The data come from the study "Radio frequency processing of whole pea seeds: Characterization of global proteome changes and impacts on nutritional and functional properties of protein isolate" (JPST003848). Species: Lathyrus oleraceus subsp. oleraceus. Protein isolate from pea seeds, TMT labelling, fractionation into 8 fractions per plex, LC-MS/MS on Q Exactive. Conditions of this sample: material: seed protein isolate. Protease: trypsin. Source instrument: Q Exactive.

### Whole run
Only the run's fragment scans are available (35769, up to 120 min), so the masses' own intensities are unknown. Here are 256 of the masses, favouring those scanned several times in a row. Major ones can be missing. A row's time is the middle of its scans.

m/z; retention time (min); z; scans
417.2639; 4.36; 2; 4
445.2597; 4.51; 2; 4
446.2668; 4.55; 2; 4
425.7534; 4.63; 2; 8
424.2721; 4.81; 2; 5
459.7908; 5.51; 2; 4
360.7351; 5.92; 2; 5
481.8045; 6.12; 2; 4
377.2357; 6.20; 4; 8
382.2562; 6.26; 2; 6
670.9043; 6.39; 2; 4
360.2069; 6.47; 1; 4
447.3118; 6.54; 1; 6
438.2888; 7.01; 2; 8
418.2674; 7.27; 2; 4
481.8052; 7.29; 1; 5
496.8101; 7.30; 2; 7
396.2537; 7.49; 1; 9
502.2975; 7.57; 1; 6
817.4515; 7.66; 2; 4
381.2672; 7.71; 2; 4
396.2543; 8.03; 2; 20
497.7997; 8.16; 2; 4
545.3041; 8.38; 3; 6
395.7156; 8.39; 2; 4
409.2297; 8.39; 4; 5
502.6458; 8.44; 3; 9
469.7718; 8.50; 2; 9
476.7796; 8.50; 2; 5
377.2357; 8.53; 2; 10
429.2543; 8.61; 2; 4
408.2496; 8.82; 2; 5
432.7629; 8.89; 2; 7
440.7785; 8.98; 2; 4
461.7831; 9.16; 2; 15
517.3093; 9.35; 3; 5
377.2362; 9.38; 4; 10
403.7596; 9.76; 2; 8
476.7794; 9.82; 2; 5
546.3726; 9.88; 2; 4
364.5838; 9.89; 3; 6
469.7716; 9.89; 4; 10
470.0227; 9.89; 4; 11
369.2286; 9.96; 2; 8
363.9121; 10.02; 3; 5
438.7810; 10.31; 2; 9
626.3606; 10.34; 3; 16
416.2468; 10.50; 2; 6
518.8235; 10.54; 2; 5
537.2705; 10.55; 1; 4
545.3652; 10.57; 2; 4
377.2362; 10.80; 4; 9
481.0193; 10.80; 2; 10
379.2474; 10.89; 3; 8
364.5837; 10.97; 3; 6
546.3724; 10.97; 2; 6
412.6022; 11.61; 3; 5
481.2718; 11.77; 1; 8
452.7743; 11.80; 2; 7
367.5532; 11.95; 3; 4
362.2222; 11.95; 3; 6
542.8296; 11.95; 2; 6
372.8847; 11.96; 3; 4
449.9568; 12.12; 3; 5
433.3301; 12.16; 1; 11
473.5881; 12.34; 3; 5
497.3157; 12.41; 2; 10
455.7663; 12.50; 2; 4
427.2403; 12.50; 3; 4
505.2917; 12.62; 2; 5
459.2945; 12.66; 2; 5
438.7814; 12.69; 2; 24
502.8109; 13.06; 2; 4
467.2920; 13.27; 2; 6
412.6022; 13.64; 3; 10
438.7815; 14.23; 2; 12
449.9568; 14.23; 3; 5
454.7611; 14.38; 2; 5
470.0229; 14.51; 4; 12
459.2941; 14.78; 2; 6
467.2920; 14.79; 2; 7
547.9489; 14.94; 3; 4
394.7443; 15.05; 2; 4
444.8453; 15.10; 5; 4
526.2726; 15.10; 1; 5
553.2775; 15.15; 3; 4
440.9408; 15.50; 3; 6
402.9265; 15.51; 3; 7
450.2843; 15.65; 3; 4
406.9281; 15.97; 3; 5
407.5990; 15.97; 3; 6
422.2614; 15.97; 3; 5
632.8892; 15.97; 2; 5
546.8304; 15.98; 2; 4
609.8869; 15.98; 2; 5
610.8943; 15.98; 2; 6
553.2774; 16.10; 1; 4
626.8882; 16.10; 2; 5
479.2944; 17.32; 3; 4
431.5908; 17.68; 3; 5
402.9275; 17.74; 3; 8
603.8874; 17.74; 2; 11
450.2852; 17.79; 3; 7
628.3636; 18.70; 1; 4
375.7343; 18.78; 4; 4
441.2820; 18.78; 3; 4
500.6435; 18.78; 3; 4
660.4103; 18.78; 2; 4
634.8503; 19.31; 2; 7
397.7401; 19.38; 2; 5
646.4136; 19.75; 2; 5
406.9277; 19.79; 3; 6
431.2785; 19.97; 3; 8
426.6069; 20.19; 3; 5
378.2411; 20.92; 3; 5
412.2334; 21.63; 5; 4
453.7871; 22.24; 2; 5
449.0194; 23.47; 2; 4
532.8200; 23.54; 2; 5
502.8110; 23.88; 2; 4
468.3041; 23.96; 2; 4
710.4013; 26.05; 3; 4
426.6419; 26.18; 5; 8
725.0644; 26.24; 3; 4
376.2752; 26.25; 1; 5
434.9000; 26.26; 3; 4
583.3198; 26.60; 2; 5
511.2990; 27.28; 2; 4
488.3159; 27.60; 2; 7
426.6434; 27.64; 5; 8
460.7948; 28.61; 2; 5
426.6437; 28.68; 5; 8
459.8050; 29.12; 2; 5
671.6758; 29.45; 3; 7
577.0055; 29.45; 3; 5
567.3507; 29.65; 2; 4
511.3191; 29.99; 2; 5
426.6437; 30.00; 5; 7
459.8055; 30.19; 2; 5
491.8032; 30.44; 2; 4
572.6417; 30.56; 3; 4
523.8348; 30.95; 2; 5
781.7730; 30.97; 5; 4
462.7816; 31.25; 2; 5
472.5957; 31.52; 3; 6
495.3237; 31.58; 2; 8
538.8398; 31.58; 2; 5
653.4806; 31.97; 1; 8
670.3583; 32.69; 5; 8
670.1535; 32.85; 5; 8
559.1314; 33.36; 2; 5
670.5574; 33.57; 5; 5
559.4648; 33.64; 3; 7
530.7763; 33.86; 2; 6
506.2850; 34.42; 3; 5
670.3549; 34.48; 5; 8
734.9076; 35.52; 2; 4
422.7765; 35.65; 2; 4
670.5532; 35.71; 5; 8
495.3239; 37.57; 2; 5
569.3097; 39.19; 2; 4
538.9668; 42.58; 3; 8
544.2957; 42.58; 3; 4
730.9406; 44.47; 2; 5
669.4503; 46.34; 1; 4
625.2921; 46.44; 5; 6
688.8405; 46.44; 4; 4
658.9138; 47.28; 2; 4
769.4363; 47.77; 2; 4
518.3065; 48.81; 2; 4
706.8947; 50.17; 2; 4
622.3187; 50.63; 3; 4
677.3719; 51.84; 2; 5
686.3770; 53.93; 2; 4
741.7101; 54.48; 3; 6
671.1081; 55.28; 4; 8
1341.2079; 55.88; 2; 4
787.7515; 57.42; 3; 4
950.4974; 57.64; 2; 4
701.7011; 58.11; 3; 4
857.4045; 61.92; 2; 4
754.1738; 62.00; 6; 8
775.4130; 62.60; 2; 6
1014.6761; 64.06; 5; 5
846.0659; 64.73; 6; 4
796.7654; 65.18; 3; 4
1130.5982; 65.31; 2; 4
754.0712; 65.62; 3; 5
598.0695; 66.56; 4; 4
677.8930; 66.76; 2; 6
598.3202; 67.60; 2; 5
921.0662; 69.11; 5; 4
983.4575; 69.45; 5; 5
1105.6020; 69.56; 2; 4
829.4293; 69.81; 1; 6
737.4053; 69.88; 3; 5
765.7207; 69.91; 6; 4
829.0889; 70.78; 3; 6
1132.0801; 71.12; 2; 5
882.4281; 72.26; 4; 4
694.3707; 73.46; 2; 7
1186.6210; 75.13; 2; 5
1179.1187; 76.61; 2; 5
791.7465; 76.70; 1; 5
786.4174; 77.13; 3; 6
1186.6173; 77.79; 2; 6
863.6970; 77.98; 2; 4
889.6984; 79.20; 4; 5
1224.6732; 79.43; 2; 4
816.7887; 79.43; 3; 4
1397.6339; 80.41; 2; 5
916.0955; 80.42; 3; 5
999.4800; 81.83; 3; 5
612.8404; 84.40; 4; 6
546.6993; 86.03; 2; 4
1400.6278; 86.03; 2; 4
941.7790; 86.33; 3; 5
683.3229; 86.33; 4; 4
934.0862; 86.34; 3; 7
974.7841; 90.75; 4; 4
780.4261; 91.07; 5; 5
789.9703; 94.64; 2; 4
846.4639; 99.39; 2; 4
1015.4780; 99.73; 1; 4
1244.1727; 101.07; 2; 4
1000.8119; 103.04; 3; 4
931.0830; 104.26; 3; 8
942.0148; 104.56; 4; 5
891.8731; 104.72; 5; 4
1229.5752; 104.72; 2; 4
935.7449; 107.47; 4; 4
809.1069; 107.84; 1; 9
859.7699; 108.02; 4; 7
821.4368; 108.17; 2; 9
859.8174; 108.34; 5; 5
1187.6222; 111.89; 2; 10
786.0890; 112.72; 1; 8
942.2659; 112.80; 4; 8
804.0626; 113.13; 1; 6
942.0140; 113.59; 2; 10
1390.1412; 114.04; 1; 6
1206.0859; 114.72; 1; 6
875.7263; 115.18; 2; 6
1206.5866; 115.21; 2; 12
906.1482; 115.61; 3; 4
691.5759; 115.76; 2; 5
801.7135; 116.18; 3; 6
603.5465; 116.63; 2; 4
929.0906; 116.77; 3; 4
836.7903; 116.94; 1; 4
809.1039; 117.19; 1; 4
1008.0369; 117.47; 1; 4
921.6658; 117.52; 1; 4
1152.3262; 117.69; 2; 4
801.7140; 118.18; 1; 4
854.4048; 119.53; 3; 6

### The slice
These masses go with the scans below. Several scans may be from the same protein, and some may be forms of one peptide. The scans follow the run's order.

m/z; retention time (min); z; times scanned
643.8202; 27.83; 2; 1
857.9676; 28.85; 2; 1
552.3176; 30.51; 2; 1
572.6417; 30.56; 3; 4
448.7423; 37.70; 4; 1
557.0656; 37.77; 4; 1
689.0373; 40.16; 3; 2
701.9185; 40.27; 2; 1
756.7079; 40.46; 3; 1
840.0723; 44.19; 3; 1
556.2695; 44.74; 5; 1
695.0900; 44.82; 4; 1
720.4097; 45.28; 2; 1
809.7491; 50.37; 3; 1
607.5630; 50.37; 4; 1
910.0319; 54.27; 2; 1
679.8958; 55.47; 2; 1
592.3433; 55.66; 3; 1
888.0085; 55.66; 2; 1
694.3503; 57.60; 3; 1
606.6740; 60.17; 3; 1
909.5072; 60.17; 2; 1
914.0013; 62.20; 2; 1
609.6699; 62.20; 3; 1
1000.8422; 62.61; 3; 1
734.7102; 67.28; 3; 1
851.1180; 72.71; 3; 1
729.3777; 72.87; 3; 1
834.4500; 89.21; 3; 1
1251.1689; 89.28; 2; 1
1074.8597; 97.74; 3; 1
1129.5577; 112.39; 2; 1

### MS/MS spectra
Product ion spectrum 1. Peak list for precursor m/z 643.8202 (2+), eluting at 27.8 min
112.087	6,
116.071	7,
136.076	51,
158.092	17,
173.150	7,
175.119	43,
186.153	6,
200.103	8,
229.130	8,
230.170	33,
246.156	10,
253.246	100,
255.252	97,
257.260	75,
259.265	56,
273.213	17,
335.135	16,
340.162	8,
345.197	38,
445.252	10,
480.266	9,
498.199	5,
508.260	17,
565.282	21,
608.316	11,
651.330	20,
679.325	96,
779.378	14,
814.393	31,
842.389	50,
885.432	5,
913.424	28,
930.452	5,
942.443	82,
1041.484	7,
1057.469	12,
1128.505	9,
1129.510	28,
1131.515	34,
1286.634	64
Proposed peptides:
* (+229.16)-DYGNYAQAR, 0.99
Protein: Oleosin (KIW84_050867, A0A9D4WKG4)
Peaks accounted for:
* 112.087 = immonium R-NH3
* 136.076 = immonium Y
* 158.092 = y1-NH3
* 175.119 = y1
* 200.103 = int. AQ
* 229.130 = y2-NH3
* 230.170 = cleaved tag
* 246.156 = y2
* 335.135 = int. YGN
* 345.197 = b1
* 445.252 = y4
* 480.266 = a2
* 498.199 = int. YGNY
* 508.260 = b2
* 565.282 = b3
* 608.316 = y5
* 651.330 = a4
* 679.325 = b4
* 779.378 = y7
* 814.393 = a5
* 842.389 = b5
* 885.432 = a6
* 913.424 = b6
* 942.443 = y8
* 1041.484 = b7
* 1286.634 = parent

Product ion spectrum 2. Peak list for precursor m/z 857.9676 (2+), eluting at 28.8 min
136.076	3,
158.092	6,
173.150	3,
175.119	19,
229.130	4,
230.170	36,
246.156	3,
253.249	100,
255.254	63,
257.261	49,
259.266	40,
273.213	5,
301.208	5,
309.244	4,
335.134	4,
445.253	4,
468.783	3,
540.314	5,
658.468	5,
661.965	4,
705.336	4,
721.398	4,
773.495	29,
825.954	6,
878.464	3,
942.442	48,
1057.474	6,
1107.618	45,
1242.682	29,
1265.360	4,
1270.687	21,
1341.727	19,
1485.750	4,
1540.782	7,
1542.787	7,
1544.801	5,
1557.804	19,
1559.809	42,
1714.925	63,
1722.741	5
Compared with scan 1, this peptide measures about 428.29 Da heavier. Recurring here: scan 1's y1, y2, y4 and y8. Moved by the same mass: scan 1's b1 to 773.495 (b3 here), b4 to 1107.618 (b6 here), b5 to 1270.687 (b7 here), b6 to 1341.727 (b8 here).
Proposed peptides:
* (+229.16)-AK(+229.16)DYGNYAQAR, 0.99
Protein: Oleosin (KIW84_050867, A0A9D4WKG4)
Peaks accounted for:
* 136.076 = immonium Y
* 158.092 = y1-NH3
* 175.119 = y1
* 229.130 = y2-NH3
* 230.170 = cleaved tag
* 246.156 = y2
* 273.213 = a1
* 301.208 = b1
* 335.134 = int. YGN
* 445.253 = y4
* 658.468 = b2
* 705.336 = y6-NH3
* 773.495 = b3
* 942.442 = y8
* 1057.474 = y9
* 1107.618 = b6
* 1270.687 = b7
* 1341.727 = b8
* 1714.925 = parent

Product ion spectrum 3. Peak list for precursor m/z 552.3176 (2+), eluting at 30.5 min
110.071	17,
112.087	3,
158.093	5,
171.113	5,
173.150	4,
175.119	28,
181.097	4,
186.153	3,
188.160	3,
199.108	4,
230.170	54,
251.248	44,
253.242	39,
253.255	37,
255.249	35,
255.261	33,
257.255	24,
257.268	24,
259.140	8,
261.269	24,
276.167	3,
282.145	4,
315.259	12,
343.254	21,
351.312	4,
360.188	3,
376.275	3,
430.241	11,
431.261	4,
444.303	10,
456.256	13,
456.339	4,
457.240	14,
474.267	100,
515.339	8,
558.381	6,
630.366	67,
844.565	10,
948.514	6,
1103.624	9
Proposed peptides:
* (+229.16)-LTADPTTR, 0.90
Protein: Hsp70-Hsp90 organizing protein 2 (KIW84_025240, A0A9D4YIN8)
Peaks accounted for:
* 112.087 = immonium R-NH3
* 158.093 = y1-NH3
* 171.113 = int. PT-CO
* 175.119 = y1
* 181.097 = int. PT-H2O
* 199.108 = int. PT
* 230.170 = cleaved tag
* 259.140 = y2-NH3
* 276.167 = y2
* 315.259 = a1
* 343.254 = b1
* 360.188 = y3-NH3
* 444.303 = b2
* 456.256 = y4-H2O
* 457.240 = y4-NH3
* 474.267 = y4
* 515.339 = b3
* 630.366 = b4
* 1103.624 = parent

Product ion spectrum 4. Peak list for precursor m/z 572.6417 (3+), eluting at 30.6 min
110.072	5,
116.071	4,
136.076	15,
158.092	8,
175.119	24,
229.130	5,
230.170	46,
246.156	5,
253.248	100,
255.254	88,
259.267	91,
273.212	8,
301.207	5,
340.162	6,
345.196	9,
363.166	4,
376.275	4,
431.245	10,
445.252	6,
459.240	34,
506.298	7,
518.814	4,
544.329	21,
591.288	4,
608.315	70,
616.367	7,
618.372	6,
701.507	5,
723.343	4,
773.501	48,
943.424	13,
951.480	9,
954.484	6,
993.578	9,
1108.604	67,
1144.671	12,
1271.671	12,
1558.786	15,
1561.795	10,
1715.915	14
Relative to scan 2, this peptide measures about 0.98 Da heavier. The peaks in common include scan 2's b1, y1, y2 and y4. Shifted by that mass: that scan's b6 to 1108.604, b7 to 1271.671, y8 to 943.424.
Proposed peptides:
* (+229.16)-AK(+229.16)DYGN(+0.98)YAQAR, 0.99
Protein: Oleosin (KIW84_050867, A0A9D4WKG4)
Peaks accounted for:
* 136.076 = immonium Y
* 158.092 = y1-NH3
* 175.119 = y1
* 229.130 = y2-NH3
* 230.170 = cleaved tag
* 246.156 = y2
* 273.212 = a1
* 301.207 = b1
* 363.166 = int. YAQ
* 445.252 = y4
* 591.288 = y5-NH3
* 608.315 = y5
* 723.343 = y6
* 943.424 = y8
* 993.578 = b5
* 1108.604 = b6
* 1271.671 = b7
* 1715.915 = parent

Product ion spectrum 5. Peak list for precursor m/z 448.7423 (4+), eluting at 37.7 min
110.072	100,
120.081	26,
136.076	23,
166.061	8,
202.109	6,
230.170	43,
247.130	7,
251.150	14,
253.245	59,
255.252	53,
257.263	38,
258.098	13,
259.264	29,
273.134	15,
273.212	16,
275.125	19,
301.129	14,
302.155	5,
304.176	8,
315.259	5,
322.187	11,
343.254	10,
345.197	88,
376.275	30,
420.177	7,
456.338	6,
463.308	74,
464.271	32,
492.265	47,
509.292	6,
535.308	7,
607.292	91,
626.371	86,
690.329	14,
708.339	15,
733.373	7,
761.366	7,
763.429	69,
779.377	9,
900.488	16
Proposed peptides:
* (+229.16)-DFDTAIHHYSK(+229.16), 0.99
Protein: Hsp70-Hsp90 organizing protein 2 (KIW84_025240, A0A9D4YIN8)
Peaks accounted for:
* 110.072 = immonium H
* 120.081 = immonium F
* 136.076 = immonium Y
* 230.170 = cleaved tag
* 247.130 = int. HH-CO
* 251.150 = int. IH
* 273.134 = int. HY-CO
* 275.125 = int. HH
* 301.129 = int. HY
* 322.187 = int. AIH
* 345.197 = b1
* 376.275 = y1
* 463.308 = y2
* 464.271 = a2
* 492.265 = b2
* 607.292 = b3
* 626.371 = y3
* 690.329 = b4-H2O
* 708.339 = b4
* 761.366 = b5-H2O
* 763.429 = y4
* 779.377 = b5
* 900.488 = y5

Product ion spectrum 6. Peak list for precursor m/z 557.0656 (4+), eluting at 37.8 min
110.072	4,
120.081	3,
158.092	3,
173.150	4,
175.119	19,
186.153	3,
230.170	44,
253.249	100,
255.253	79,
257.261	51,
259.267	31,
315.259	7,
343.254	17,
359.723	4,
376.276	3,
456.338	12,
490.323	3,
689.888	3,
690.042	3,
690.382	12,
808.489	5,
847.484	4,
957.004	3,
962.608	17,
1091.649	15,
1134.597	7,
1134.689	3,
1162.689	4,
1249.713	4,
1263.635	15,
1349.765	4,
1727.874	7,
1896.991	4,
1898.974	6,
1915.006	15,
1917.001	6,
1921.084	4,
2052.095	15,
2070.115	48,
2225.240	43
Proposed peptides:
* (+229.16)-IFK(+229.16)DEASEEK(+229.16)GER, 0.99
Protein: CCT-beta (KIW84_034237, A0A9D4XY30)
Peaks accounted for:
* 120.081 = immonium F
* 158.092 = y1-NH3
* 175.119 = y1
* 230.170 = cleaved tag
* 315.259 = a1
* 343.254 = b1
* 359.723 = y4^2
* 490.323 = b2
* 689.888 = b8^2
* 847.484 = y5
* 962.608 = b4
* 1091.649 = b5
* 1134.597 = y8
* 1134.689 = a6
* 1162.689 = b6
* 1249.713 = b7
* 1263.635 = y9
* 2225.240 = parent

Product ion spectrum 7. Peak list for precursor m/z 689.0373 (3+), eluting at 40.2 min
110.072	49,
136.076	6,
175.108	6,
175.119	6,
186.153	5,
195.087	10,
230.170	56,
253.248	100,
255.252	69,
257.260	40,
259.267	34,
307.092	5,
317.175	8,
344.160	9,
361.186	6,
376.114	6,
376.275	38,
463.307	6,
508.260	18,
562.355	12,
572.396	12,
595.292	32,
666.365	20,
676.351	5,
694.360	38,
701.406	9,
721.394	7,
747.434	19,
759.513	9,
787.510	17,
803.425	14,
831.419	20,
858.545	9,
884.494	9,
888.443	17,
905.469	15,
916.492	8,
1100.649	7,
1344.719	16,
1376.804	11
Proposed peptides:
* [+229.1629]-K[+229.1629]AEAAGNEDC[+45.9877]PVK[+229.1629], 0.90
Protein: Multiple inositol polyphosphate phosphatase 1 (KIW84_053807, A0A9D4WTP7)
Peaks accounted for:
* 230.170 = cleaved tag
* 376.275 = y1
* 572.396 = y3
* 721.394 = y4
* 759.513 = a3
* 787.510 = b3
* 858.545 = b4
* 1100.649 = b7
* 1344.719 = b9

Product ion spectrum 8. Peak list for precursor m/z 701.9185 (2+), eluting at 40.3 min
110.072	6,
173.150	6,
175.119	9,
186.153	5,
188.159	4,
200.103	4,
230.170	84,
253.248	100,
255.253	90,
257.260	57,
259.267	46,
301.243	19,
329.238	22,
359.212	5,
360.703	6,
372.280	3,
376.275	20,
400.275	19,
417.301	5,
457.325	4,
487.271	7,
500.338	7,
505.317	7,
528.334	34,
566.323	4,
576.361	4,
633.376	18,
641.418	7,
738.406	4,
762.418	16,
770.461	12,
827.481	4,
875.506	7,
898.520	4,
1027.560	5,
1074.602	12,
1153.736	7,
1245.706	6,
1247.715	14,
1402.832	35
Proposed peptides:
* (+229.16)-VAQIEGAEK(+229.16), 0.99
Protein: CCT-beta (KIW84_034237, A0A9D4XY30)
Peaks accounted for:
* 230.170 = cleaved tag
* 301.243 = a1
* 329.238 = b1
* 372.280 = a2
* 376.275 = y1
* 400.275 = b2
* 500.338 = a3
* 505.317 = y2
* 528.334 = b3
* 633.376 = y4
* 641.418 = b4
* 762.418 = y5
* 770.461 = b5
* 827.481 = b6
* 875.506 = y6
* 898.520 = b7
* 1027.560 = b8
* 1074.602 = y8
* 1402.832 = parent

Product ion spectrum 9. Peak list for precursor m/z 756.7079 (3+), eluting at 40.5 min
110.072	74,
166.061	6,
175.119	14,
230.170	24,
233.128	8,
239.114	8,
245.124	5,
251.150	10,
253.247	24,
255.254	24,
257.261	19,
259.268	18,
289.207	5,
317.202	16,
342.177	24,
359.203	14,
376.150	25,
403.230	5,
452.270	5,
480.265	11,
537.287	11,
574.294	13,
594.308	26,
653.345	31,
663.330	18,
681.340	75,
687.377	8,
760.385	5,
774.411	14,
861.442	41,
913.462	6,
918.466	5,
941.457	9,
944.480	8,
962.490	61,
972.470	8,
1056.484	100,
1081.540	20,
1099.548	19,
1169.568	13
Proposed peptides:
* (+229.16)-SYGGSPYDIHTSSLSQPSR, 0.99
Protein: Oleosin (KIW84_050867, A0A9D4WKG4)
Peaks accounted for:
* 110.072 = immonium H
* 175.119 = y1
* 230.170 = cleaved tag
* 239.114 = int. HT
* 245.124 = y2-NH3
* 251.150 = int. IH
* 289.207 = a1
* 317.202 = b1
* 342.177 = y3-NH3
* 359.203 = y3
* 376.150 = int. PYD
* 452.270 = a2
* 480.265 = b2
* 537.287 = b3
* 574.294 = y5
* 594.308 = b4
* 653.345 = a5
* 663.330 = b5-H2O
* 681.340 = b5
* 687.377 = y6
* 760.385 = b6-H2O
* 774.411 = y7
* 861.442 = y8
* 913.462 = a7
* 941.457 = b7
* 944.480 = y9-H2O
* 962.490 = y9
* 1056.484 = b8
* 1081.540 = y10-H2O
* 1099.548 = y10
* 1169.568 = b9

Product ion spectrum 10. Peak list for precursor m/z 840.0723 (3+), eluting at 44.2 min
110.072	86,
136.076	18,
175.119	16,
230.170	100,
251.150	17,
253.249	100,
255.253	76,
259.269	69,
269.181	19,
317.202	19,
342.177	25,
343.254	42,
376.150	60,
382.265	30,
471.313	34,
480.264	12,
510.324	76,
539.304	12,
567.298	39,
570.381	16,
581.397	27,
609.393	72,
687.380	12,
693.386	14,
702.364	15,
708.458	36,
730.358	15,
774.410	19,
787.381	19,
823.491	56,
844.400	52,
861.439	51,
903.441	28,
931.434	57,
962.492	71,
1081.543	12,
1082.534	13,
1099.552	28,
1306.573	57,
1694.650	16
Compared with scan 9, the neutral mass is about 250.09 Da heavier. Recurring here: scan 9's b1, b2, y1, y6, y7, y8, y9 and y10. Moved by the same mass: that scan's b3 to 787.381 (b5 here), b4 to 844.400 (b6 here), b5 to 931.434 (b7 here), b8 to 1306.573 (b10 here).
Proposed peptides:
* (+229.16)-SYSYGGSPYDIHTSSLSQPSR, 0.99
Protein: Oleosin (KIW84_050867, A0A9D4WKG4)
Peaks accounted for:
* 110.072 = immonium H
* 136.076 = immonium Y
* 175.119 = y1
* 230.170 = cleaved tag
* 251.150 = int. IH
* 317.202 = b1
* 342.177 = y3-NH3
* 376.150 = int. PYD
* 480.264 = b2
* 539.304 = a3
* 567.298 = b3
* 687.380 = y6
* 702.364 = a4
* 730.358 = b4
* 774.410 = y7
* 787.381 = b5
* 844.400 = b6
* 861.439 = y8
* 903.441 = a7
* 931.434 = b7
* 962.492 = y9
* 1081.543 = y10-H2O
* 1082.534 = y10-NH3
* 1099.552 = y10
* 1306.573 = b10

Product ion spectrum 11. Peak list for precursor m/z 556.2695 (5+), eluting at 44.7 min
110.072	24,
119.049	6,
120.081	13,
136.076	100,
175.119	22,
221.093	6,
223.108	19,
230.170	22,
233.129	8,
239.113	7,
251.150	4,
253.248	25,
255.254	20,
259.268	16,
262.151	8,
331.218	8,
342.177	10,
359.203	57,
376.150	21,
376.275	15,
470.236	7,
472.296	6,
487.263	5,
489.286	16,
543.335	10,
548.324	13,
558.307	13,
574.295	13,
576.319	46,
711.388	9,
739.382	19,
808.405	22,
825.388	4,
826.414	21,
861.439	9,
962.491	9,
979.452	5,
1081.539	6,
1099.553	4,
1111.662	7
Compared with scan 10, this peptide measures about 259.12 Da heavier. Recurring here: scan 10's y1, y8, y9 and y10. Moved by the same mass: scan 10's b1 to 576.319 (b4 here), b2 to 739.382 (b5 here), b3 to 826.414 (b6 here).
Proposed peptides:
* (+229.16)-TTGSYSYGGSPYDIHTSSLSQPSR, 0.99
Protein: Oleosin (KIW84_050867, A0A9D4WKG4)
Peaks accounted for:
* 110.072 = immonium H
* 136.076 = immonium Y
* 175.119 = y1
* 221.093 = int. YG
* 230.170 = cleaved tag
* 239.113 = int. HT
* 251.150 = int. IH
* 262.151 = y2
* 331.218 = b1
* 342.177 = y3-NH3
* 359.203 = y3
* 376.150 = int. PYD
* 470.236 = y4-NH3
* 487.263 = y4
* 489.286 = b3
* 548.324 = a4
* 558.307 = b4-H2O
* 574.295 = y5
* 576.319 = b4
* 711.388 = a5
* 739.382 = b5
* 808.405 = b6-H2O
* 826.414 = b6
* 861.439 = y8
* 962.491 = y9
* 1081.539 = y10-H2O
* 1099.553 = y10

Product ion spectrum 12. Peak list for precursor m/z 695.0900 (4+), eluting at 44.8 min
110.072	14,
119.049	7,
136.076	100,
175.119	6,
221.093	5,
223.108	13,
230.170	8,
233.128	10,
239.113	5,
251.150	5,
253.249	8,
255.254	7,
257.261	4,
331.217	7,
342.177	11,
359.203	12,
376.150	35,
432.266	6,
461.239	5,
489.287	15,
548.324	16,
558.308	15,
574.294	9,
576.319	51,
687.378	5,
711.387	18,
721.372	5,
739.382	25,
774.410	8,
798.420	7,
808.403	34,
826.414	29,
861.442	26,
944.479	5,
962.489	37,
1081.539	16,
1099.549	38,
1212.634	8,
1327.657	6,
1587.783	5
Same neutral mass as scan 11, at another charge and at about the same time. Recurring here: that scan's b5, b6, y1, y3, y5, y8, y9 and y10.
Proposed peptides:
* (+229.16)-TTGSYSYGGSPYDIHTSSLSQPSR, 0.99
Protein: Oleosin (KIW84_050867, A0A9D4WKG4)
Peaks accounted for:
* 110.072 = immonium H
* 136.076 = immonium Y
* 175.119 = y1
* 221.093 = int. YG
* 230.170 = cleaved tag
* 239.113 = int. HT
* 251.150 = int. IH
* 331.217 = b1
* 342.177 = y3-NH3
* 359.203 = y3
* 376.150 = int. PYD
* 432.266 = b2
* 489.287 = b3
* 548.324 = a4
* 558.308 = b4-H2O
* 574.294 = y5
* 576.319 = b4
* 687.378 = y6
* 711.387 = a5
* 721.372 = b5-H2O
* 739.382 = b5
* 774.410 = y7
* 798.420 = a6
* 808.403 = b6-H2O
* 826.414 = b6
* 861.442 = y8
* 944.479 = y9-H2O
* 962.489 = y9
* 1081.539 = y10-H2O
* 1099.549 = y10
* 1212.634 = y11
* 1327.657 = y12
* 1587.783 = y14

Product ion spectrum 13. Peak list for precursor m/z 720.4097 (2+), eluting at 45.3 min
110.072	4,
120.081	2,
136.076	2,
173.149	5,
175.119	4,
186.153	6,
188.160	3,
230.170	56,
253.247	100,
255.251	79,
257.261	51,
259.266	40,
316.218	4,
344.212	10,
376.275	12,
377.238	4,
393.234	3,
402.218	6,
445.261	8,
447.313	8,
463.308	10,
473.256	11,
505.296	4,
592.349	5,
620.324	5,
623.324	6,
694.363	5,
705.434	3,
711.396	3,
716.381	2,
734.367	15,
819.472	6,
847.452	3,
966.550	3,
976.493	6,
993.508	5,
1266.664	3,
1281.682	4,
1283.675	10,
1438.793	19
Proposed peptides:
* (+229.16)-NEFNLESK(+229.16) via the M+1 peak, 0.90
Protein: GTP-binding protein (KIW84_057058, Q08151)
Peaks accounted for:
* 120.081 = immonium F
* 230.170 = cleaved tag
* 316.218 = a1
* 344.212 = b1
* 376.275 = y1
* 445.261 = a2
* 463.308 = y2
* 473.256 = b2
* 592.349 = y3
* 620.324 = b3
* 705.434 = y4
* 734.367 = b4
* 819.472 = y5
* 847.452 = b5
* 966.550 = y6
* 976.493 = b6
* 1438.793 = parent

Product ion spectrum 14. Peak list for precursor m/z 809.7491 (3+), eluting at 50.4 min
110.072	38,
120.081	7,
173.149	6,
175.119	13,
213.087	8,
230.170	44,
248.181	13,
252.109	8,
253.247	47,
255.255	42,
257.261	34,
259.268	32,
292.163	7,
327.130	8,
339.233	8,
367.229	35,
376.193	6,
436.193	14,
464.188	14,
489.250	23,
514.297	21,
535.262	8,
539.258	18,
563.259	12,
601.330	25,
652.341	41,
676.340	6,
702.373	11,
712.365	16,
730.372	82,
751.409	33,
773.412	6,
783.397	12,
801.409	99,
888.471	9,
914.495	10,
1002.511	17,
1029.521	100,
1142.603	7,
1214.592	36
Proposed peptides:
* (+229.16)-HFSEAIDLAPDNHVLYSNR, 0.99
Protein: Hsp70-Hsp90 organizing protein 2 (KIW84_025240, A0A9D4YIN8)
Peaks accounted for:
* 110.072 = immonium H
* 120.081 = immonium F
* 175.119 = y1
* 213.087 = int. PD
* 230.170 = cleaved tag
* 252.109 = int. NH
* 292.163 = b3-H2O^2
* 327.130 = int. PDN
* 339.233 = a1
* 367.229 = b1
* 376.193 = y3
* 464.188 = int. PDNH
* 514.297 = b2
* 539.258 = y4
* 563.259 = int. PDNHV
* 601.330 = b3
* 652.341 = y5
* 676.340 = int. PDNHVL
* 702.373 = a4
* 712.365 = b4-H2O
* 730.372 = b4
* 751.409 = y6
* 773.412 = a5
* 783.397 = b5-H2O
* 801.409 = b5
* 888.471 = y7
* 914.495 = b6
* 1002.511 = y8
* 1029.521 = b7
* 1142.603 = b8
* 1214.592 = y10

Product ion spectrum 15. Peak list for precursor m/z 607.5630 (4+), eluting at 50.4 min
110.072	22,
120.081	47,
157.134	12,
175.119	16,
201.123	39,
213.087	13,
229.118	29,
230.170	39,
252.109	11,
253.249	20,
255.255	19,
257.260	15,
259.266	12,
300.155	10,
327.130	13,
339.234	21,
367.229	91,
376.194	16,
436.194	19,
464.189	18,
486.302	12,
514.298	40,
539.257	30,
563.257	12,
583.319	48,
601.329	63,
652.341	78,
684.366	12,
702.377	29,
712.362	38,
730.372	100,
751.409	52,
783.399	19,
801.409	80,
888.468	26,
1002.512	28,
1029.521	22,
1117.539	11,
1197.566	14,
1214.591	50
The same neutral mass as scan 14, at another charge and at about the same time. Shared peaks include scan 14's y1, y3, y4, y5, y6, y7, y8 and y10.
Proposed peptides:
* (+229.16)-HFSEAIDLAPDNHVLYSNR, 0.99
Protein: Hsp70-Hsp90 organizing protein 2 (KIW84_025240, A0A9D4YIN8)
Peaks accounted for:
* 110.072 = immonium H
* 120.081 = immonium F
* 175.119 = y1
* 201.123 = int. ID-CO
* 213.087 = int. PD
* 229.118 = int. ID
* 230.170 = cleaved tag
* 252.109 = int. NH
* 300.155 = int. AID
* 327.130 = int. PDN
* 339.234 = a1
* 367.229 = b1
* 376.194 = y3
* 464.189 = int. PDNH
* 486.302 = a2
* 514.298 = b2
* 539.257 = y4
* 563.257 = int. PDNHV
* 583.319 = b3-H2O
* 601.329 = b3
* 652.341 = y5
* 702.377 = a4
* 712.362 = b4-H2O
* 730.372 = b4
* 751.409 = y6
* 783.399 = b5-H2O
* 801.409 = b5
* 888.468 = y7
* 1002.512 = y8
* 1029.521 = b7
* 1117.539 = y9
* 1197.566 = y10-NH3
* 1214.591 = y10

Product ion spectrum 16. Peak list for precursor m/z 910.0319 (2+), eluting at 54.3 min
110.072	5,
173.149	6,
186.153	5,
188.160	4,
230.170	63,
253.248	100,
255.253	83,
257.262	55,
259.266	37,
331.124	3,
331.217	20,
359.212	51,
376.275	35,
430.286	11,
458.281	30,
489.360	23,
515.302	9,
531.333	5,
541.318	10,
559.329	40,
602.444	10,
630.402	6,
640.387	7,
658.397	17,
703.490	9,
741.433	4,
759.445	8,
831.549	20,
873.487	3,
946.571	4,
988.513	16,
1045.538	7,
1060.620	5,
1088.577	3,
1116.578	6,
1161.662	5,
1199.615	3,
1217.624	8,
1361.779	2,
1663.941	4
Proposed peptides:
* (+229.16)-EVTVTNDGATILK(+229.16), 0.99
Protein: CCT-beta (KIW84_034237, A0A9D4XY30)
Peaks accounted for:
* 230.170 = cleaved tag
* 331.124 = int. TND
* 331.217 = a1
* 359.212 = b1
* 376.275 = y1
* 430.286 = a2
* 458.281 = b2
* 489.360 = y2
* 531.333 = a3
* 541.318 = b3-H2O
* 559.329 = b3
* 602.444 = y3
* 630.402 = a4
* 640.387 = b4-H2O
* 658.397 = b4
* 703.490 = y4
* 741.433 = b5-H2O
* 759.445 = b5
* 831.549 = y6
* 873.487 = b6
* 946.571 = y7
* 988.513 = b7
* 1045.538 = b8
* 1060.620 = y8
* 1088.577 = a9
* 1116.578 = b9
* 1161.662 = y9
* 1199.615 = b10-H2O
* 1217.624 = b10
* 1361.779 = y11

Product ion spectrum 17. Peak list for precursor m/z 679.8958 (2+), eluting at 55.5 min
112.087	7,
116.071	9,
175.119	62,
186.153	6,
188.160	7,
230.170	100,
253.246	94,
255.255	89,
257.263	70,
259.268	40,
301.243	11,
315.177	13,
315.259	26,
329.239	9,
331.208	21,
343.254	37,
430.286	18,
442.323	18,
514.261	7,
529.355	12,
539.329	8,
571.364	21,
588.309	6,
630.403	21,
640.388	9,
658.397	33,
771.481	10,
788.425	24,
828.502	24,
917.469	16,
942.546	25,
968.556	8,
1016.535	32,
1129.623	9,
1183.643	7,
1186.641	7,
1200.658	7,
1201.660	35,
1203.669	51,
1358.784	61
Proposed peptides:
* (+229.16)-LVESLGNLER, 0.99
Protein: Acetylornithine deacetylase (KIW84_025080, A0A9D4YHB1)
Peaks accounted for:
* 112.087 = immonium R-NH3
* 175.119 = y1
* 230.170 = cleaved tag
* 315.259 = a1
* 343.254 = b1
* 442.323 = b2
* 514.261 = y4-NH3
* 571.364 = b3
* 588.309 = y5
* 630.403 = a4
* 640.388 = b4-H2O
* 658.397 = b4
* 771.481 = b5
* 788.425 = y7
* 828.502 = b6
* 917.469 = y8
* 942.546 = b7
* 1016.535 = y9
* 1358.784 = parent

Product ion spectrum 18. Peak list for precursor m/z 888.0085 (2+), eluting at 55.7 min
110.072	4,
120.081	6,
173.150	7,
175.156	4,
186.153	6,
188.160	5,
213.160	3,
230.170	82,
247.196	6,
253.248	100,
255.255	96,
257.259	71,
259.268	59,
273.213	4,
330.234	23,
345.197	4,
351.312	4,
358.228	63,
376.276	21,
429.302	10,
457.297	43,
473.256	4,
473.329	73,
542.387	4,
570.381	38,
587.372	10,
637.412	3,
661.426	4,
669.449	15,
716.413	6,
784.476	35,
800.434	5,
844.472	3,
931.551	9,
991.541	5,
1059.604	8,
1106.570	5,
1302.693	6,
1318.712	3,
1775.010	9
Proposed peptides:
* (+229.16)-QVLVDFQENPK(+229.16), 0.99
Protein: Hsp70-Hsp90 organizing protein 2 (KIW84_025240, A0A9D4YIN8)
Peaks accounted for:
* 120.081 = immonium F
* 213.160 = int. VL
* 230.170 = cleaved tag
* 330.234 = a1
* 358.228 = b1
* 376.276 = y1
* 429.302 = a2
* 457.297 = b2
* 473.329 = y2
* 542.387 = a3
* 570.381 = b3
* 587.372 = y3
* 669.449 = b4
* 716.413 = y4
* 784.476 = b5
* 844.472 = y5
* 931.551 = b6
* 991.541 = y6
* 1059.604 = b7
* 1106.570 = y7
* 1302.693 = b9
* 1318.712 = y9
* 1775.010 = parent

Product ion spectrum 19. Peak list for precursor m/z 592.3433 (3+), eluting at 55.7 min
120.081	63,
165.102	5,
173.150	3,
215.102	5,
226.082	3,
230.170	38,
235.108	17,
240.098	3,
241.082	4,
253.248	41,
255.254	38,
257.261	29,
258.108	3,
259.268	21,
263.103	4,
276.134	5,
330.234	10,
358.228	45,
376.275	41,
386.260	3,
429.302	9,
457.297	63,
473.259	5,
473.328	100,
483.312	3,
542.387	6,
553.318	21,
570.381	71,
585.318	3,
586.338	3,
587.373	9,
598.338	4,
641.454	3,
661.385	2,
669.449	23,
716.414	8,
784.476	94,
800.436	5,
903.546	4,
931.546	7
Same neutral mass as scan 18, in a different charge state and at about the same time. Recurring here: that scan's b3, b4, b5, b6, y1, y2, y3 and y4.
Proposed peptides:
* (+229.16)-QVLVDFQENPK(+229.16), 0.99
Protein: Hsp70-Hsp90 organizing protein 2 (KIW84_025240, A0A9D4YIN8)
Peaks accounted for:
* 120.081 = immonium F
* 215.102 = int. VD
* 230.170 = cleaved tag
* 235.108 = int. DF-CO
* 240.098 = int. QE-H2O
* 258.108 = int. QE
* 263.103 = int. DF
* 276.134 = int. FQ
* 330.234 = a1
* 358.228 = b1
* 376.275 = y1
* 429.302 = a2
* 457.297 = b2
* 473.328 = y2
* 542.387 = a3
* 570.381 = b3
* 586.338 = parent-H2O^3
* 587.373 = y3
* 641.454 = a4
* 669.449 = b4
* 716.414 = y4
* 784.476 = b5
* 903.546 = a6
* 931.546 = b6

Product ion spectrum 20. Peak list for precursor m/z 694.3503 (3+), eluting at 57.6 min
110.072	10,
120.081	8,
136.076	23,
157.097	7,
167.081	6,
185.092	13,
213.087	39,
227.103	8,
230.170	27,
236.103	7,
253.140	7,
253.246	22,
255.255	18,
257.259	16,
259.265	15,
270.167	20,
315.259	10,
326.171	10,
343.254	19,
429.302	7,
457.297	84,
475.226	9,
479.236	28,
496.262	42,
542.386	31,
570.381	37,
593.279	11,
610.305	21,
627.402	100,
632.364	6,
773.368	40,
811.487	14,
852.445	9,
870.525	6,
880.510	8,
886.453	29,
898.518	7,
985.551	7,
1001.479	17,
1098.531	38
Proposed peptides:
* (+229.16)-MLASYGVFEEHIGGGER, 0.60
* something unlisted, 0.40
Protein: Caffeic acid 3-O-methyltransferase (KIW84_010055, A0A9D4YJV1), if the peptide is right
Peaks accounted for:
* 110.072 = immonium H
* 120.081 = immonium F
* 136.076 = immonium Y
* 230.170 = cleaved tag
* 475.226 = y5
* 632.364 = b4
* 852.445 = b6

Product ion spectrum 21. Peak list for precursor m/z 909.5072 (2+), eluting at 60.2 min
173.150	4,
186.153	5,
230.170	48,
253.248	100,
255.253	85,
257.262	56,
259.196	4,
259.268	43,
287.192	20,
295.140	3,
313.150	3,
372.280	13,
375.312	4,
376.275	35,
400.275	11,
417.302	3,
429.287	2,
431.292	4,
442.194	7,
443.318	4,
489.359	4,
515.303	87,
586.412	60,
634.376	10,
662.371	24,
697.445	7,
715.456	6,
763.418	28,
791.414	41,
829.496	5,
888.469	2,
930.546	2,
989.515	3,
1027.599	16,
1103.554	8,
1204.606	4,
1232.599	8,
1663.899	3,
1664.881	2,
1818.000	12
Proposed peptides:
* (+229.16)-GLDFEPTNEPLK(+229.16), 0.99
Protein: Hsp70-Hsp90 organizing protein 2 (KIW84_025240, A0A9D4YIN8)
Peaks accounted for:
* 230.170 = cleaved tag
* 259.196 = a1
* 287.192 = b1
* 295.140 = int. PTN-H2O
* 313.150 = int. PTN
* 372.280 = a2
* 376.275 = y1
* 400.275 = b2
* 442.194 = int. EPTN
* 489.359 = y2
* 515.303 = b3
* 586.412 = y3
* 634.376 = a4
* 662.371 = b4
* 697.445 = y4-H2O
* 715.456 = y4
* 763.418 = a5
* 791.414 = b5
* 829.496 = y5
* 888.469 = b6
* 930.546 = y6
* 989.515 = b7
* 1027.599 = y7
* 1103.554 = b8
* 1204.606 = a9
* 1232.599 = b9
* 1818.000 = parent

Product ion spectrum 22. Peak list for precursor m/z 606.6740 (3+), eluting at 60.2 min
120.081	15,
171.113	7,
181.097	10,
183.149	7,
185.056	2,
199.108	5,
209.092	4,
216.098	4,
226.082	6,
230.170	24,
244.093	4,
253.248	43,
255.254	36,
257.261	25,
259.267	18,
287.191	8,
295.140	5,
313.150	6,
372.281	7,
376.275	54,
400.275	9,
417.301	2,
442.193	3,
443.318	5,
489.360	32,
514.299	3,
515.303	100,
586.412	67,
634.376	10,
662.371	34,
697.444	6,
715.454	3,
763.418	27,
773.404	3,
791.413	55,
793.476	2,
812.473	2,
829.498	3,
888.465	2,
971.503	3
Same neutral mass as scan 21, in a different charge state and at about the same time. Recurring here: that scan's b4, b5, b6, y1, y2, y3, y4 and y5.
Proposed peptides:
* (+229.16)-GLDFEPTNEPLK(+229.16), 0.99
Protein: Hsp70-Hsp90 organizing protein 2 (KIW84_025240, A0A9D4YIN8)
Peaks accounted for:
* 120.081 = immonium F
* 171.113 = int. PT-CO
* 181.097 = int. PT-H2O
* 199.108 = int. PT
* 216.098 = int. TN
* 226.082 = int. NE-H2O
* 230.170 = cleaved tag
* 244.093 = int. NE
* 287.191 = b1
* 295.140 = int. PTN-H2O
* 313.150 = int. PTN
* 372.281 = a2
* 376.275 = y1
* 400.275 = b2
* 442.193 = int. EPTN
* 489.360 = y2
* 514.299 = y7^2
* 515.303 = b3
* 586.412 = y3
* 634.376 = a4
* 662.371 = b4
* 697.444 = y4-H2O
* 715.454 = y4
* 763.418 = a5
* 773.404 = b5-H2O
* 791.413 = b5
* 812.473 = y5-NH3
* 829.498 = y5
* 888.465 = b6
* 971.503 = b7-H2O

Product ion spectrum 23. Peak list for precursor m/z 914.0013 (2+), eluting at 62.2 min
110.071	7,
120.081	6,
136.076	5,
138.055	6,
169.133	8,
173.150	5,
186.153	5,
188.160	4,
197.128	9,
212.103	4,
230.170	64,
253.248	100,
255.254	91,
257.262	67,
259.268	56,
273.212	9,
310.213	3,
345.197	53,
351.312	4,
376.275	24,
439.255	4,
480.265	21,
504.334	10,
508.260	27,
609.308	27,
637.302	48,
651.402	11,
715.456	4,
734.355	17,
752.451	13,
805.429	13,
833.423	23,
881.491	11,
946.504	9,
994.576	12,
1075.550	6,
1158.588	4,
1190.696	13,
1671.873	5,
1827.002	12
Proposed peptides:
* (+229.16)-DYEPVIETFQK(+229.16), 0.99
Protein: Hsp70-Hsp90 organizing protein 2 (KIW84_025240, A0A9D4YIN8)
Peaks accounted for:
* 120.081 = immonium F
* 136.076 = immonium Y
* 169.133 = int. PV-CO
* 197.128 = int. PV
* 230.170 = cleaved tag
* 310.213 = int. PVI
* 345.197 = b1
* 376.275 = y1
* 439.255 = int. EPVI
* 480.265 = a2
* 504.334 = y2
* 508.260 = b2
* 609.308 = a3
* 637.302 = b3
* 651.402 = y3
* 734.355 = b4
* 752.451 = y4
* 805.429 = a5
* 833.423 = b5
* 881.491 = y5
* 946.504 = b6
* 994.576 = y6
* 1075.550 = b7
* 1158.588 = b8-H2O
* 1190.696 = y8
* 1827.002 = parent

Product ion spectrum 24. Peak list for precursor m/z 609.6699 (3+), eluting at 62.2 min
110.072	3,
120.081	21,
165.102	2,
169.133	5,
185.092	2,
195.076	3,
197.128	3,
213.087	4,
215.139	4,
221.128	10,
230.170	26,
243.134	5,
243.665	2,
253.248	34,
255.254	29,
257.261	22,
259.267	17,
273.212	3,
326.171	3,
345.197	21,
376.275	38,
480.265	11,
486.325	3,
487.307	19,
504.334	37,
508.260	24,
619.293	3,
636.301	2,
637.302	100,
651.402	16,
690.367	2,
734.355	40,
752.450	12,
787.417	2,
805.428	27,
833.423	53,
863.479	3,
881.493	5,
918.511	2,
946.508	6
The same neutral mass as scan 23, in a different charge state and at about the same time. The peaks in common include scan 23's b4, b5, b6, y1, y2, y3, y4 and y5.
Proposed peptides:
* (+229.16)-DYEPVIETFQK(+229.16), 0.99
Protein: Hsp70-Hsp90 organizing protein 2 (KIW84_025240, A0A9D4YIN8)
Peaks accounted for:
* 120.081 = immonium F
* 169.133 = int. PV-CO
* 197.128 = int. PV
* 215.139 = int. IE-CO
* 230.170 = cleaved tag
* 243.134 = int. IE
* 326.171 = int. EPV
* 345.197 = b1
* 376.275 = y1
* 480.265 = a2
* 486.325 = y2-H2O
* 487.307 = y2-NH3
* 504.334 = y2
* 508.260 = b2
* 619.293 = b3-H2O
* 637.302 = b3
* 651.402 = y3
* 734.355 = b4
* 752.450 = y4
* 805.428 = a5
* 833.423 = b5
* 863.479 = y5-H2O
* 881.493 = y5
* 918.511 = a6
* 946.508 = b6

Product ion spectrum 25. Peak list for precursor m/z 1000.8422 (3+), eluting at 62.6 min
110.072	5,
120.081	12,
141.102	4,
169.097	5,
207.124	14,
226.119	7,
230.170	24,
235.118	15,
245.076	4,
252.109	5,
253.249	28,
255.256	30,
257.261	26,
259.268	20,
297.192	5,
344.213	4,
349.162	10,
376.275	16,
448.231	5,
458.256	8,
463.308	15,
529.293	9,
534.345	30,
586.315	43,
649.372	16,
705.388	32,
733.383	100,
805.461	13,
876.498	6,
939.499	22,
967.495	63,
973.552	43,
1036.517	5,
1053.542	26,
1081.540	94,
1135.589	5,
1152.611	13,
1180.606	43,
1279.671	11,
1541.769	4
Proposed peptides:
* (+229.16)-NNAGFPHNVVFDEDEIPAGVDASK(+229.16), 0.99
Protein: Plastocyanin, chloroplastic (PETE, P16002)
Peaks accounted for:
* 110.072 = immonium H
* 120.081 = immonium F
* 141.102 = int. PA-CO
* 169.097 = int. PA
* 207.124 = int. PH-CO
* 226.119 = int. PAG
* 230.170 = cleaved tag
* 235.118 = int. PH
* 245.076 = int. DE
* 252.109 = int. HN
* 344.213 = b1
* 349.162 = int. PHN
* 376.275 = y1
* 448.231 = int. PHNV
* 458.256 = b2
* 463.308 = y2
* 529.293 = b3
* 534.345 = y3
* 586.315 = b4
* 649.372 = y4
* 705.388 = a5
* 733.383 = b5
* 805.461 = y6
* 876.498 = y7
* 939.499 = a7
* 967.495 = b7
* 973.552 = y8
* 1053.542 = a8
* 1081.540 = b8
* 1152.611 = a9
* 1180.606 = b9
* 1279.671 = b10
* 1541.769 = b12

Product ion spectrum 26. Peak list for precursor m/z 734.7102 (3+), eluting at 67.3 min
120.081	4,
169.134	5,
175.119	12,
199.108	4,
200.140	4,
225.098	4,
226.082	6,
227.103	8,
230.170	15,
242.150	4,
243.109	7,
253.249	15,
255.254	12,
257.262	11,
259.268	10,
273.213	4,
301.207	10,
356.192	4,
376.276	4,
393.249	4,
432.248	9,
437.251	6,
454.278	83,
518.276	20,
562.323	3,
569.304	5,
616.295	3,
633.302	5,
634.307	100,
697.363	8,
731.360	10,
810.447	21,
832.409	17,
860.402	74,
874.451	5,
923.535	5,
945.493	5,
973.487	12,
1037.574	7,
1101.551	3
Proposed peptides:
* (+229.16)-AMSDPEIQNILQDPVM(+15.99)R, 0.99
Protein: Hsp70-Hsp90 organizing protein 2 (KIW84_025240, A0A9D4YIN8)
Peaks accounted for:
* 175.119 = y1
* 199.108 = int. PE-CO
* 227.103 = int. PE
* 230.170 = cleaved tag
* 242.150 = int. IQ
* 243.109 = int. QN
* 273.213 = a1
* 301.207 = b1
* 356.192 = int. IQN
* 432.248 = b2
* 454.278 = y4-CH4SO
* 518.276 = y4
* 569.304 = y5-CH4SO
* 616.295 = b4-H2O
* 633.302 = y5
* 634.307 = b4
* 697.363 = y6-CH4SO
* 731.360 = b5
* 810.447 = y7-CH4SO
* 832.409 = a6
* 860.402 = b6
* 874.451 = y7
* 923.535 = y8-CH4SO
* 945.493 = a7
* 973.487 = b7
* 1037.574 = y9-CH4SO
* 1101.551 = b8

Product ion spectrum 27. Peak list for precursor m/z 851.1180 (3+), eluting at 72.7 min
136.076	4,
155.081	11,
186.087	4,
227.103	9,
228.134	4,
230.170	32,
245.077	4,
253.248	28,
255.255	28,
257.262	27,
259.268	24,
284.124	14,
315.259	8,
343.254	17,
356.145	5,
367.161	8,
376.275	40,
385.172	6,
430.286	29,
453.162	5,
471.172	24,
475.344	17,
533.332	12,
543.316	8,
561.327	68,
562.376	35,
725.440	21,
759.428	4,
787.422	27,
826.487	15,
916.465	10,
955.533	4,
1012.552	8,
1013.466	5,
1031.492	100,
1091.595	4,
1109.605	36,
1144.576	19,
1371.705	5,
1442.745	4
Proposed peptides:
* (+229.16)-ISMPEEDLLNAPGETYSVK(+229.16), 0.99
Protein: Plastocyanin, chloroplastic (PETE, P16002)
Peaks accounted for:
* 136.076 = immonium Y
* 155.081 = int. PG
* 186.087 = int. NA
* 227.103 = int. PE
* 228.134 = int. LN
* 230.170 = cleaved tag
* 245.077 = int. ED
* 284.124 = int. PGE
* 315.259 = a1
* 343.254 = b1
* 356.145 = int. PEE
* 376.275 = y1
* 385.172 = int. PGET
* 430.286 = b2
* 471.172 = int. PEED
* 475.344 = y2
* 533.332 = a3
* 543.316 = b3-H2O
* 561.327 = b3
* 562.376 = y3
* 725.440 = y4
* 759.428 = a5
* 787.422 = b5
* 826.487 = y5
* 916.465 = b6
* 955.533 = y6
* 1012.552 = y7
* 1031.492 = b7
* 1091.595 = y8-H2O
* 1109.605 = y8
* 1144.576 = b8
* 1371.705 = b10
* 1442.745 = b11

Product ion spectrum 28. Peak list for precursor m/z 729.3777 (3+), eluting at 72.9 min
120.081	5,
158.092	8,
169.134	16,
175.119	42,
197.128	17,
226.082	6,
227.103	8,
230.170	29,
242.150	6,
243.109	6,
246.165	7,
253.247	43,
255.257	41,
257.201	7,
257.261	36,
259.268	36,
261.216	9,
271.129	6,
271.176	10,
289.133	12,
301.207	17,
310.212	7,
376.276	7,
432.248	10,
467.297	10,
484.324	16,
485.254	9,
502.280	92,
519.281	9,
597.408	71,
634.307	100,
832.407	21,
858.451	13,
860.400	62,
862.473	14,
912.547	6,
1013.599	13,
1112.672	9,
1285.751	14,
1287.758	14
Against scan 26, the neutral mass is about 16.00 Da lighter. Shared peaks include scan 26's b1, b2, b4, b6 and y1. Moved by the same mass: scan 26's y4 to 502.280, y7 to 858.451.
Proposed peptides:
* (+229.16)-AMSDPEIQNILQDPVMR, 0.99
Protein: Hsp70-Hsp90 organizing protein 2 (KIW84_025240, A0A9D4YIN8)
Peaks accounted for:
* 158.092 = y1-NH3
* 169.134 = int. PV-CO
* 175.119 = y1
* 197.128 = int. PV
* 227.103 = int. PE
* 230.170 = cleaved tag
* 242.150 = int. IQ
* 243.109 = int. QN
* 289.133 = y2-NH3
* 301.207 = b1
* 432.248 = b2
* 485.254 = y4-NH3
* 502.280 = y4
* 519.281 = b3
* 634.307 = b4
* 832.407 = a6
* 858.451 = y7
* 860.400 = b6

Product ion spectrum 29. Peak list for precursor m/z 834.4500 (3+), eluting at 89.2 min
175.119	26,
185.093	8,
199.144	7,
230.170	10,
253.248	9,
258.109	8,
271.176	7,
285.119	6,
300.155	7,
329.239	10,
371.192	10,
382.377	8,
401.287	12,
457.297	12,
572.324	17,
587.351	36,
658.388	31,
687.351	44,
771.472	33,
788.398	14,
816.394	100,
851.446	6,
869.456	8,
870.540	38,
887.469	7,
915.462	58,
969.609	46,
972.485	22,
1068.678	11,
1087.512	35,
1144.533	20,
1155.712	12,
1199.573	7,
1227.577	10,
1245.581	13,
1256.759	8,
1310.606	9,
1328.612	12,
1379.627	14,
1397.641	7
Proposed peptides:
* (+229.16)-VQDDEVGDGTTSVVVLAGELLR, 0.99
Protein: CCT-beta (KIW84_034237, A0A9D4XY30)
Peaks accounted for:
* 175.119 = y1
* 199.144 = int. VV
* 230.170 = cleaved tag
* 258.109 = int. AGE
* 271.176 = y2-NH3
* 300.155 = int. GEL
* 329.239 = b1
* 371.192 = int. LAGE
* 401.287 = y3
* 457.297 = b2
* 572.324 = b3
* 587.351 = y5
* 658.388 = y6
* 687.351 = b4
* 771.472 = y7
* 788.398 = a5
* 816.394 = b5
* 870.540 = y8
* 887.469 = a6
* 915.462 = b6
* 969.609 = y9
* 972.485 = b7
* 1068.678 = y10
* 1087.512 = b8
* 1144.533 = b9
* 1155.712 = y11
* 1227.577 = b10-H2O
* 1245.581 = b10
* 1256.759 = y12
* 1328.612 = b11-H2O

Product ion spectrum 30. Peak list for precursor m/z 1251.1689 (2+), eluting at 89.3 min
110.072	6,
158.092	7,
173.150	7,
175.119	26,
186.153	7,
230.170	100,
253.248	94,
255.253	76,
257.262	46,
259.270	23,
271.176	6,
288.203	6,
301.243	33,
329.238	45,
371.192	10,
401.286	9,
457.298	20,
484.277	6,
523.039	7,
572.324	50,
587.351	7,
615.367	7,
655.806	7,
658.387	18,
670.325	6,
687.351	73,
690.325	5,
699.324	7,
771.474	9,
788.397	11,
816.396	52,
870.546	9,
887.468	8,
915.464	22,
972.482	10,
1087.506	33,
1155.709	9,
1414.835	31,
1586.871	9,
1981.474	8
Same neutral mass as scan 29, in a different charge state and at about the same time. Shared peaks include scan 29's b8, y1, y3, y5, y6, y7, y8 and y11.
Proposed peptides:
* (+229.16)-VQDDEVGDGTTSVVVLAGELLR, 0.99
Protein: CCT-beta (KIW84_034237, A0A9D4XY30)
Peaks accounted for:
* 158.092 = y1-NH3
* 175.119 = y1
* 230.170 = cleaved tag
* 271.176 = y2-NH3
* 288.203 = y2
* 301.243 = a1
* 329.238 = b1
* 371.192 = int. LAGE
* 401.286 = y3
* 457.298 = b2
* 572.324 = b3
* 587.351 = y5
* 658.387 = y6
* 670.325 = b4-NH3
* 687.351 = b4
* 771.474 = y7
* 788.397 = a5
* 816.396 = b5
* 870.546 = y8
* 887.468 = a6
* 915.464 = b6
* 972.482 = b7
* 1087.506 = b8
* 1155.709 = y11
* 1414.835 = y14
* 1586.871 = y16

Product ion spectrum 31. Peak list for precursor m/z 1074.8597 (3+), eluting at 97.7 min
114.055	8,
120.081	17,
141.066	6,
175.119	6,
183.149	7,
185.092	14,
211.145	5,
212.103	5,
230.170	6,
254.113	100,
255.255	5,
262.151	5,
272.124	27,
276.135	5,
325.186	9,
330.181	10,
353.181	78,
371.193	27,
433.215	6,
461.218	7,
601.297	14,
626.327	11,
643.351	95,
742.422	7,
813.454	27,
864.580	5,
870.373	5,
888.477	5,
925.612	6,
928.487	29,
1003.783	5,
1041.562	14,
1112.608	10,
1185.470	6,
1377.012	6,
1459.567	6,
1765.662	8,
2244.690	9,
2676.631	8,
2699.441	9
Proposed peptides:
* (+42.01)-AASVFTVSQDGTGDFQTVQEAIDAVPLGNSR, 0.90
Protein: Pectinesterase (KIW84_036035, A0A9D4Y382)
Peaks accounted for:
* 114.055 = b1
* 120.081 = immonium F
* 175.119 = y1
* 183.149 = int. PL-CO
* 185.092 = b2
* 211.145 = int. PL
* 254.113 = b3-H2O
* 262.151 = y2
* 272.124 = b3
* 276.135 = int. FQ
* 353.181 = b4-H2O
* 371.193 = b4
* 433.215 = y4
* 601.297 = b6-H2O
* 626.327 = y6-NH3
* 643.351 = y6
* 742.422 = y7
* 813.454 = y8
* 928.487 = y9
* 1041.562 = y10
* 1112.608 = y11

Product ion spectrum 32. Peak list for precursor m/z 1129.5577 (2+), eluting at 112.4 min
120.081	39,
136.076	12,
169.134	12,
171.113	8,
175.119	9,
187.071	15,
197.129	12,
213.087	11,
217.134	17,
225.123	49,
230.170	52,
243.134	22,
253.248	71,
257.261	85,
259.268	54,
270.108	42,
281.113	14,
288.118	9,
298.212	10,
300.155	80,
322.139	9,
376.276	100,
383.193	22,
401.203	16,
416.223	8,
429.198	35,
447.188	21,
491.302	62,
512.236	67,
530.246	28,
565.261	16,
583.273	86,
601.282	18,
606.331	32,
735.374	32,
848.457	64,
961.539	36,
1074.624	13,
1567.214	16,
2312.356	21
Proposed peptides:
* [+42.0106]-SLGETAC[+45.9877]SYALLILEDDK[+229.1629], 0.90
Protein: 60S acidic ribosomal protein P1 (KIW84_030067, A0A9D4XNN1)
Peaks accounted for:
* 136.076 = immonium Y
* 171.113 = int. LG
* 187.071 = int. GE
* 225.123 = b2-H2O
* 230.170 = cleaved tag
* 243.134 = b2
* 270.108 = int. GET-H2O
* 288.118 = int. GET
* 298.212 = int. ALL
* 300.155 = b3
* 322.139 = int. SYA
* 376.276 = y1
* 401.203 = a4
* 429.198 = b4
* 491.302 = y2
* 512.236 = b5-H2O
* 530.246 = b5
* 583.273 = b6-H2O
* 601.282 = b6
* 606.331 = y3
* 735.374 = y4
* 848.457 = y5
* 961.539 = y6
* 1074.624 = y7

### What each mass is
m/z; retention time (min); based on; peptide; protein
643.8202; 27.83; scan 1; (+229.16)-DYGNYAQAR; Oleosin (A0A9D4WKG4)
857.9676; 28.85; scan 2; (+229.16)-AK(+229.16)DYGNYAQAR; Oleosin (A0A9D4WKG4)
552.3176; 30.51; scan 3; (+229.16)-LTADPTTR; Hsp70-Hsp90 organizing protein 2 (A0A9D4YIN8)
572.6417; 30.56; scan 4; (+229.16)-AK(+229.16)DYGN(+0.98)YAQAR; Oleosin (A0A9D4WKG4)
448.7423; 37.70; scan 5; (+229.16)-DFDTAIHHYSK(+229.16); Hsp70-Hsp90 organizing protein 2 (A0A9D4YIN8)
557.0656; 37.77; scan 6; (+229.16)-IFK(+229.16)DEASEEK(+229.16)GER; CCT-beta (A0A9D4XY30)
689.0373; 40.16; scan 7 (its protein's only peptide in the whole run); [+229.1629]-K[+229.1629]AEAAGNEDC[+45.9877]PVK[+229.1629]; Multiple inositol polyphosphate phosphatase 1 (A0A9D4WTP7) (rests on one peptide)
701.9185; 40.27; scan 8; (+229.16)-VAQIEGAEK(+229.16); CCT-beta (A0A9D4XY30)
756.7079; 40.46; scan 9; (+229.16)-SYGGSPYDIHTSSLSQPSR; Oleosin (A0A9D4WKG4)
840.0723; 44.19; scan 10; (+229.16)-SYSYGGSPYDIHTSSLSQPSR; Oleosin (A0A9D4WKG4)
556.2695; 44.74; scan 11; (+229.16)-TTGSYSYGGSPYDIHTSSLSQPSR; Oleosin (A0A9D4WKG4)
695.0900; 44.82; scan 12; (+229.16)-TTGSYSYGGSPYDIHTSSLSQPSR; Oleosin (A0A9D4WKG4)
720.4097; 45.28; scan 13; (+229.16)-NEFNLESK(+229.16) via the M+1 peak; GTP-binding protein (Q08151)
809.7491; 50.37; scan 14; (+229.16)-HFSEAIDLAPDNHVLYSNR; Hsp70-Hsp90 organizing protein 2 (A0A9D4YIN8)
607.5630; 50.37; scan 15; (+229.16)-HFSEAIDLAPDNHVLYSNR; Hsp70-Hsp90 organizing protein 2 (A0A9D4YIN8)
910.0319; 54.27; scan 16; (+229.16)-EVTVTNDGATILK(+229.16); CCT-beta (A0A9D4XY30)
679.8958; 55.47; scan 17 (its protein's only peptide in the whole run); (+229.16)-LVESLGNLER; Acetylornithine deacetylase (A0A9D4YHB1) (rests on one peptide)
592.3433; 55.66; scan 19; (+229.16)-QVLVDFQENPK(+229.16); Hsp70-Hsp90 organizing protein 2 (A0A9D4YIN8)
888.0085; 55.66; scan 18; (+229.16)-QVLVDFQENPK(+229.16); Hsp70-Hsp90 organizing protein 2 (A0A9D4YIN8)
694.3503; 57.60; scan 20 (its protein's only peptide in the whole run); (+229.16)-MLASYGVFEEHIGGGER (uncertain); Caffeic acid 3-O-methyltransferase (A0A9D4YJV1), if the peptide is right (rests on one peptide)
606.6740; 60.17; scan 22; (+229.16)-GLDFEPTNEPLK(+229.16); Hsp70-Hsp90 organizing protein 2 (A0A9D4YIN8)
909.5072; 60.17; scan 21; (+229.16)-GLDFEPTNEPLK(+229.16); Hsp70-Hsp90 organizing protein 2 (A0A9D4YIN8)
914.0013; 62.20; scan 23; (+229.16)-DYEPVIETFQK(+229.16); Hsp70-Hsp90 organizing protein 2 (A0A9D4YIN8)
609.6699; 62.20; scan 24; (+229.16)-DYEPVIETFQK(+229.16); Hsp70-Hsp90 organizing protein 2 (A0A9D4YIN8)
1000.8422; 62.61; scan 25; (+229.16)-NNAGFPHNVVFDEDEIPAGVDASK(+229.16); PETE
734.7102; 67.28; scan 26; (+229.16)-AMSDPEIQNILQDPVM(+15.99)R; Hsp70-Hsp90 organizing protein 2 (A0A9D4YIN8)
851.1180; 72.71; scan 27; (+229.16)-ISMPEEDLLNAPGETYSVK(+229.16); PETE
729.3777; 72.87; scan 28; (+229.16)-AMSDPEIQNILQDPVMR; Hsp70-Hsp90 organizing protein 2 (A0A9D4YIN8)
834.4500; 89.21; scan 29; (+229.16)-VQDDEVGDGTTSVVVLAGELLR; CCT-beta (A0A9D4XY30)
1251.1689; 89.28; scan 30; (+229.16)-VQDDEVGDGTTSVVVLAGELLR; CCT-beta (A0A9D4XY30)
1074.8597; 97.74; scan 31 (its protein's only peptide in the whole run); (+42.01)-AASVFTVSQDGTGDFQTVQEAIDAVPLGNSR; Pectinesterase (A0A9D4Y382) (rests on one peptide)
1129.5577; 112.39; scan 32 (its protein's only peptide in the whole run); [+42.0106]-SLGETAC[+45.9877]SYALLILEDDK[+229.1629]; 60S acidic ribosomal protein P1 (A0A9D4XNN1) (rests on one peptide)

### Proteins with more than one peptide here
- Scans 1, 2, 4, 9, 10, 11 and 12: 5 peptides of Oleosin (KIW84_050867, A0A9D4WKG4). These scans cover residues 8-31 and 139-149 of its 158 residues.
- Scans 3, 5, 14, 15, 18, 19, 21, 22, 23, 24, 26 and 28: 7 peptides of Hsp70-Hsp90 organizing protein 2 (KIW84_025240, A0A9D4YIN8). These scans cover residues 24-42, 96-107, 145-152, 267-277, 346-356 and 526-553 of its 580 residues.
- Scans 6, 8, 16, 29 and 30: 4 peptides of CCT-beta (KIW84_034237, A0A9D4XY30). These scans cover residues 6-18, 55-67, 85-106 and 259-267 of its 527 residues.
- Scans 25 and 27: 2 peptides of Plastocyanin, chloroplastic (PETE, P16002). These scans cover residues 100-142 of its 168 residues.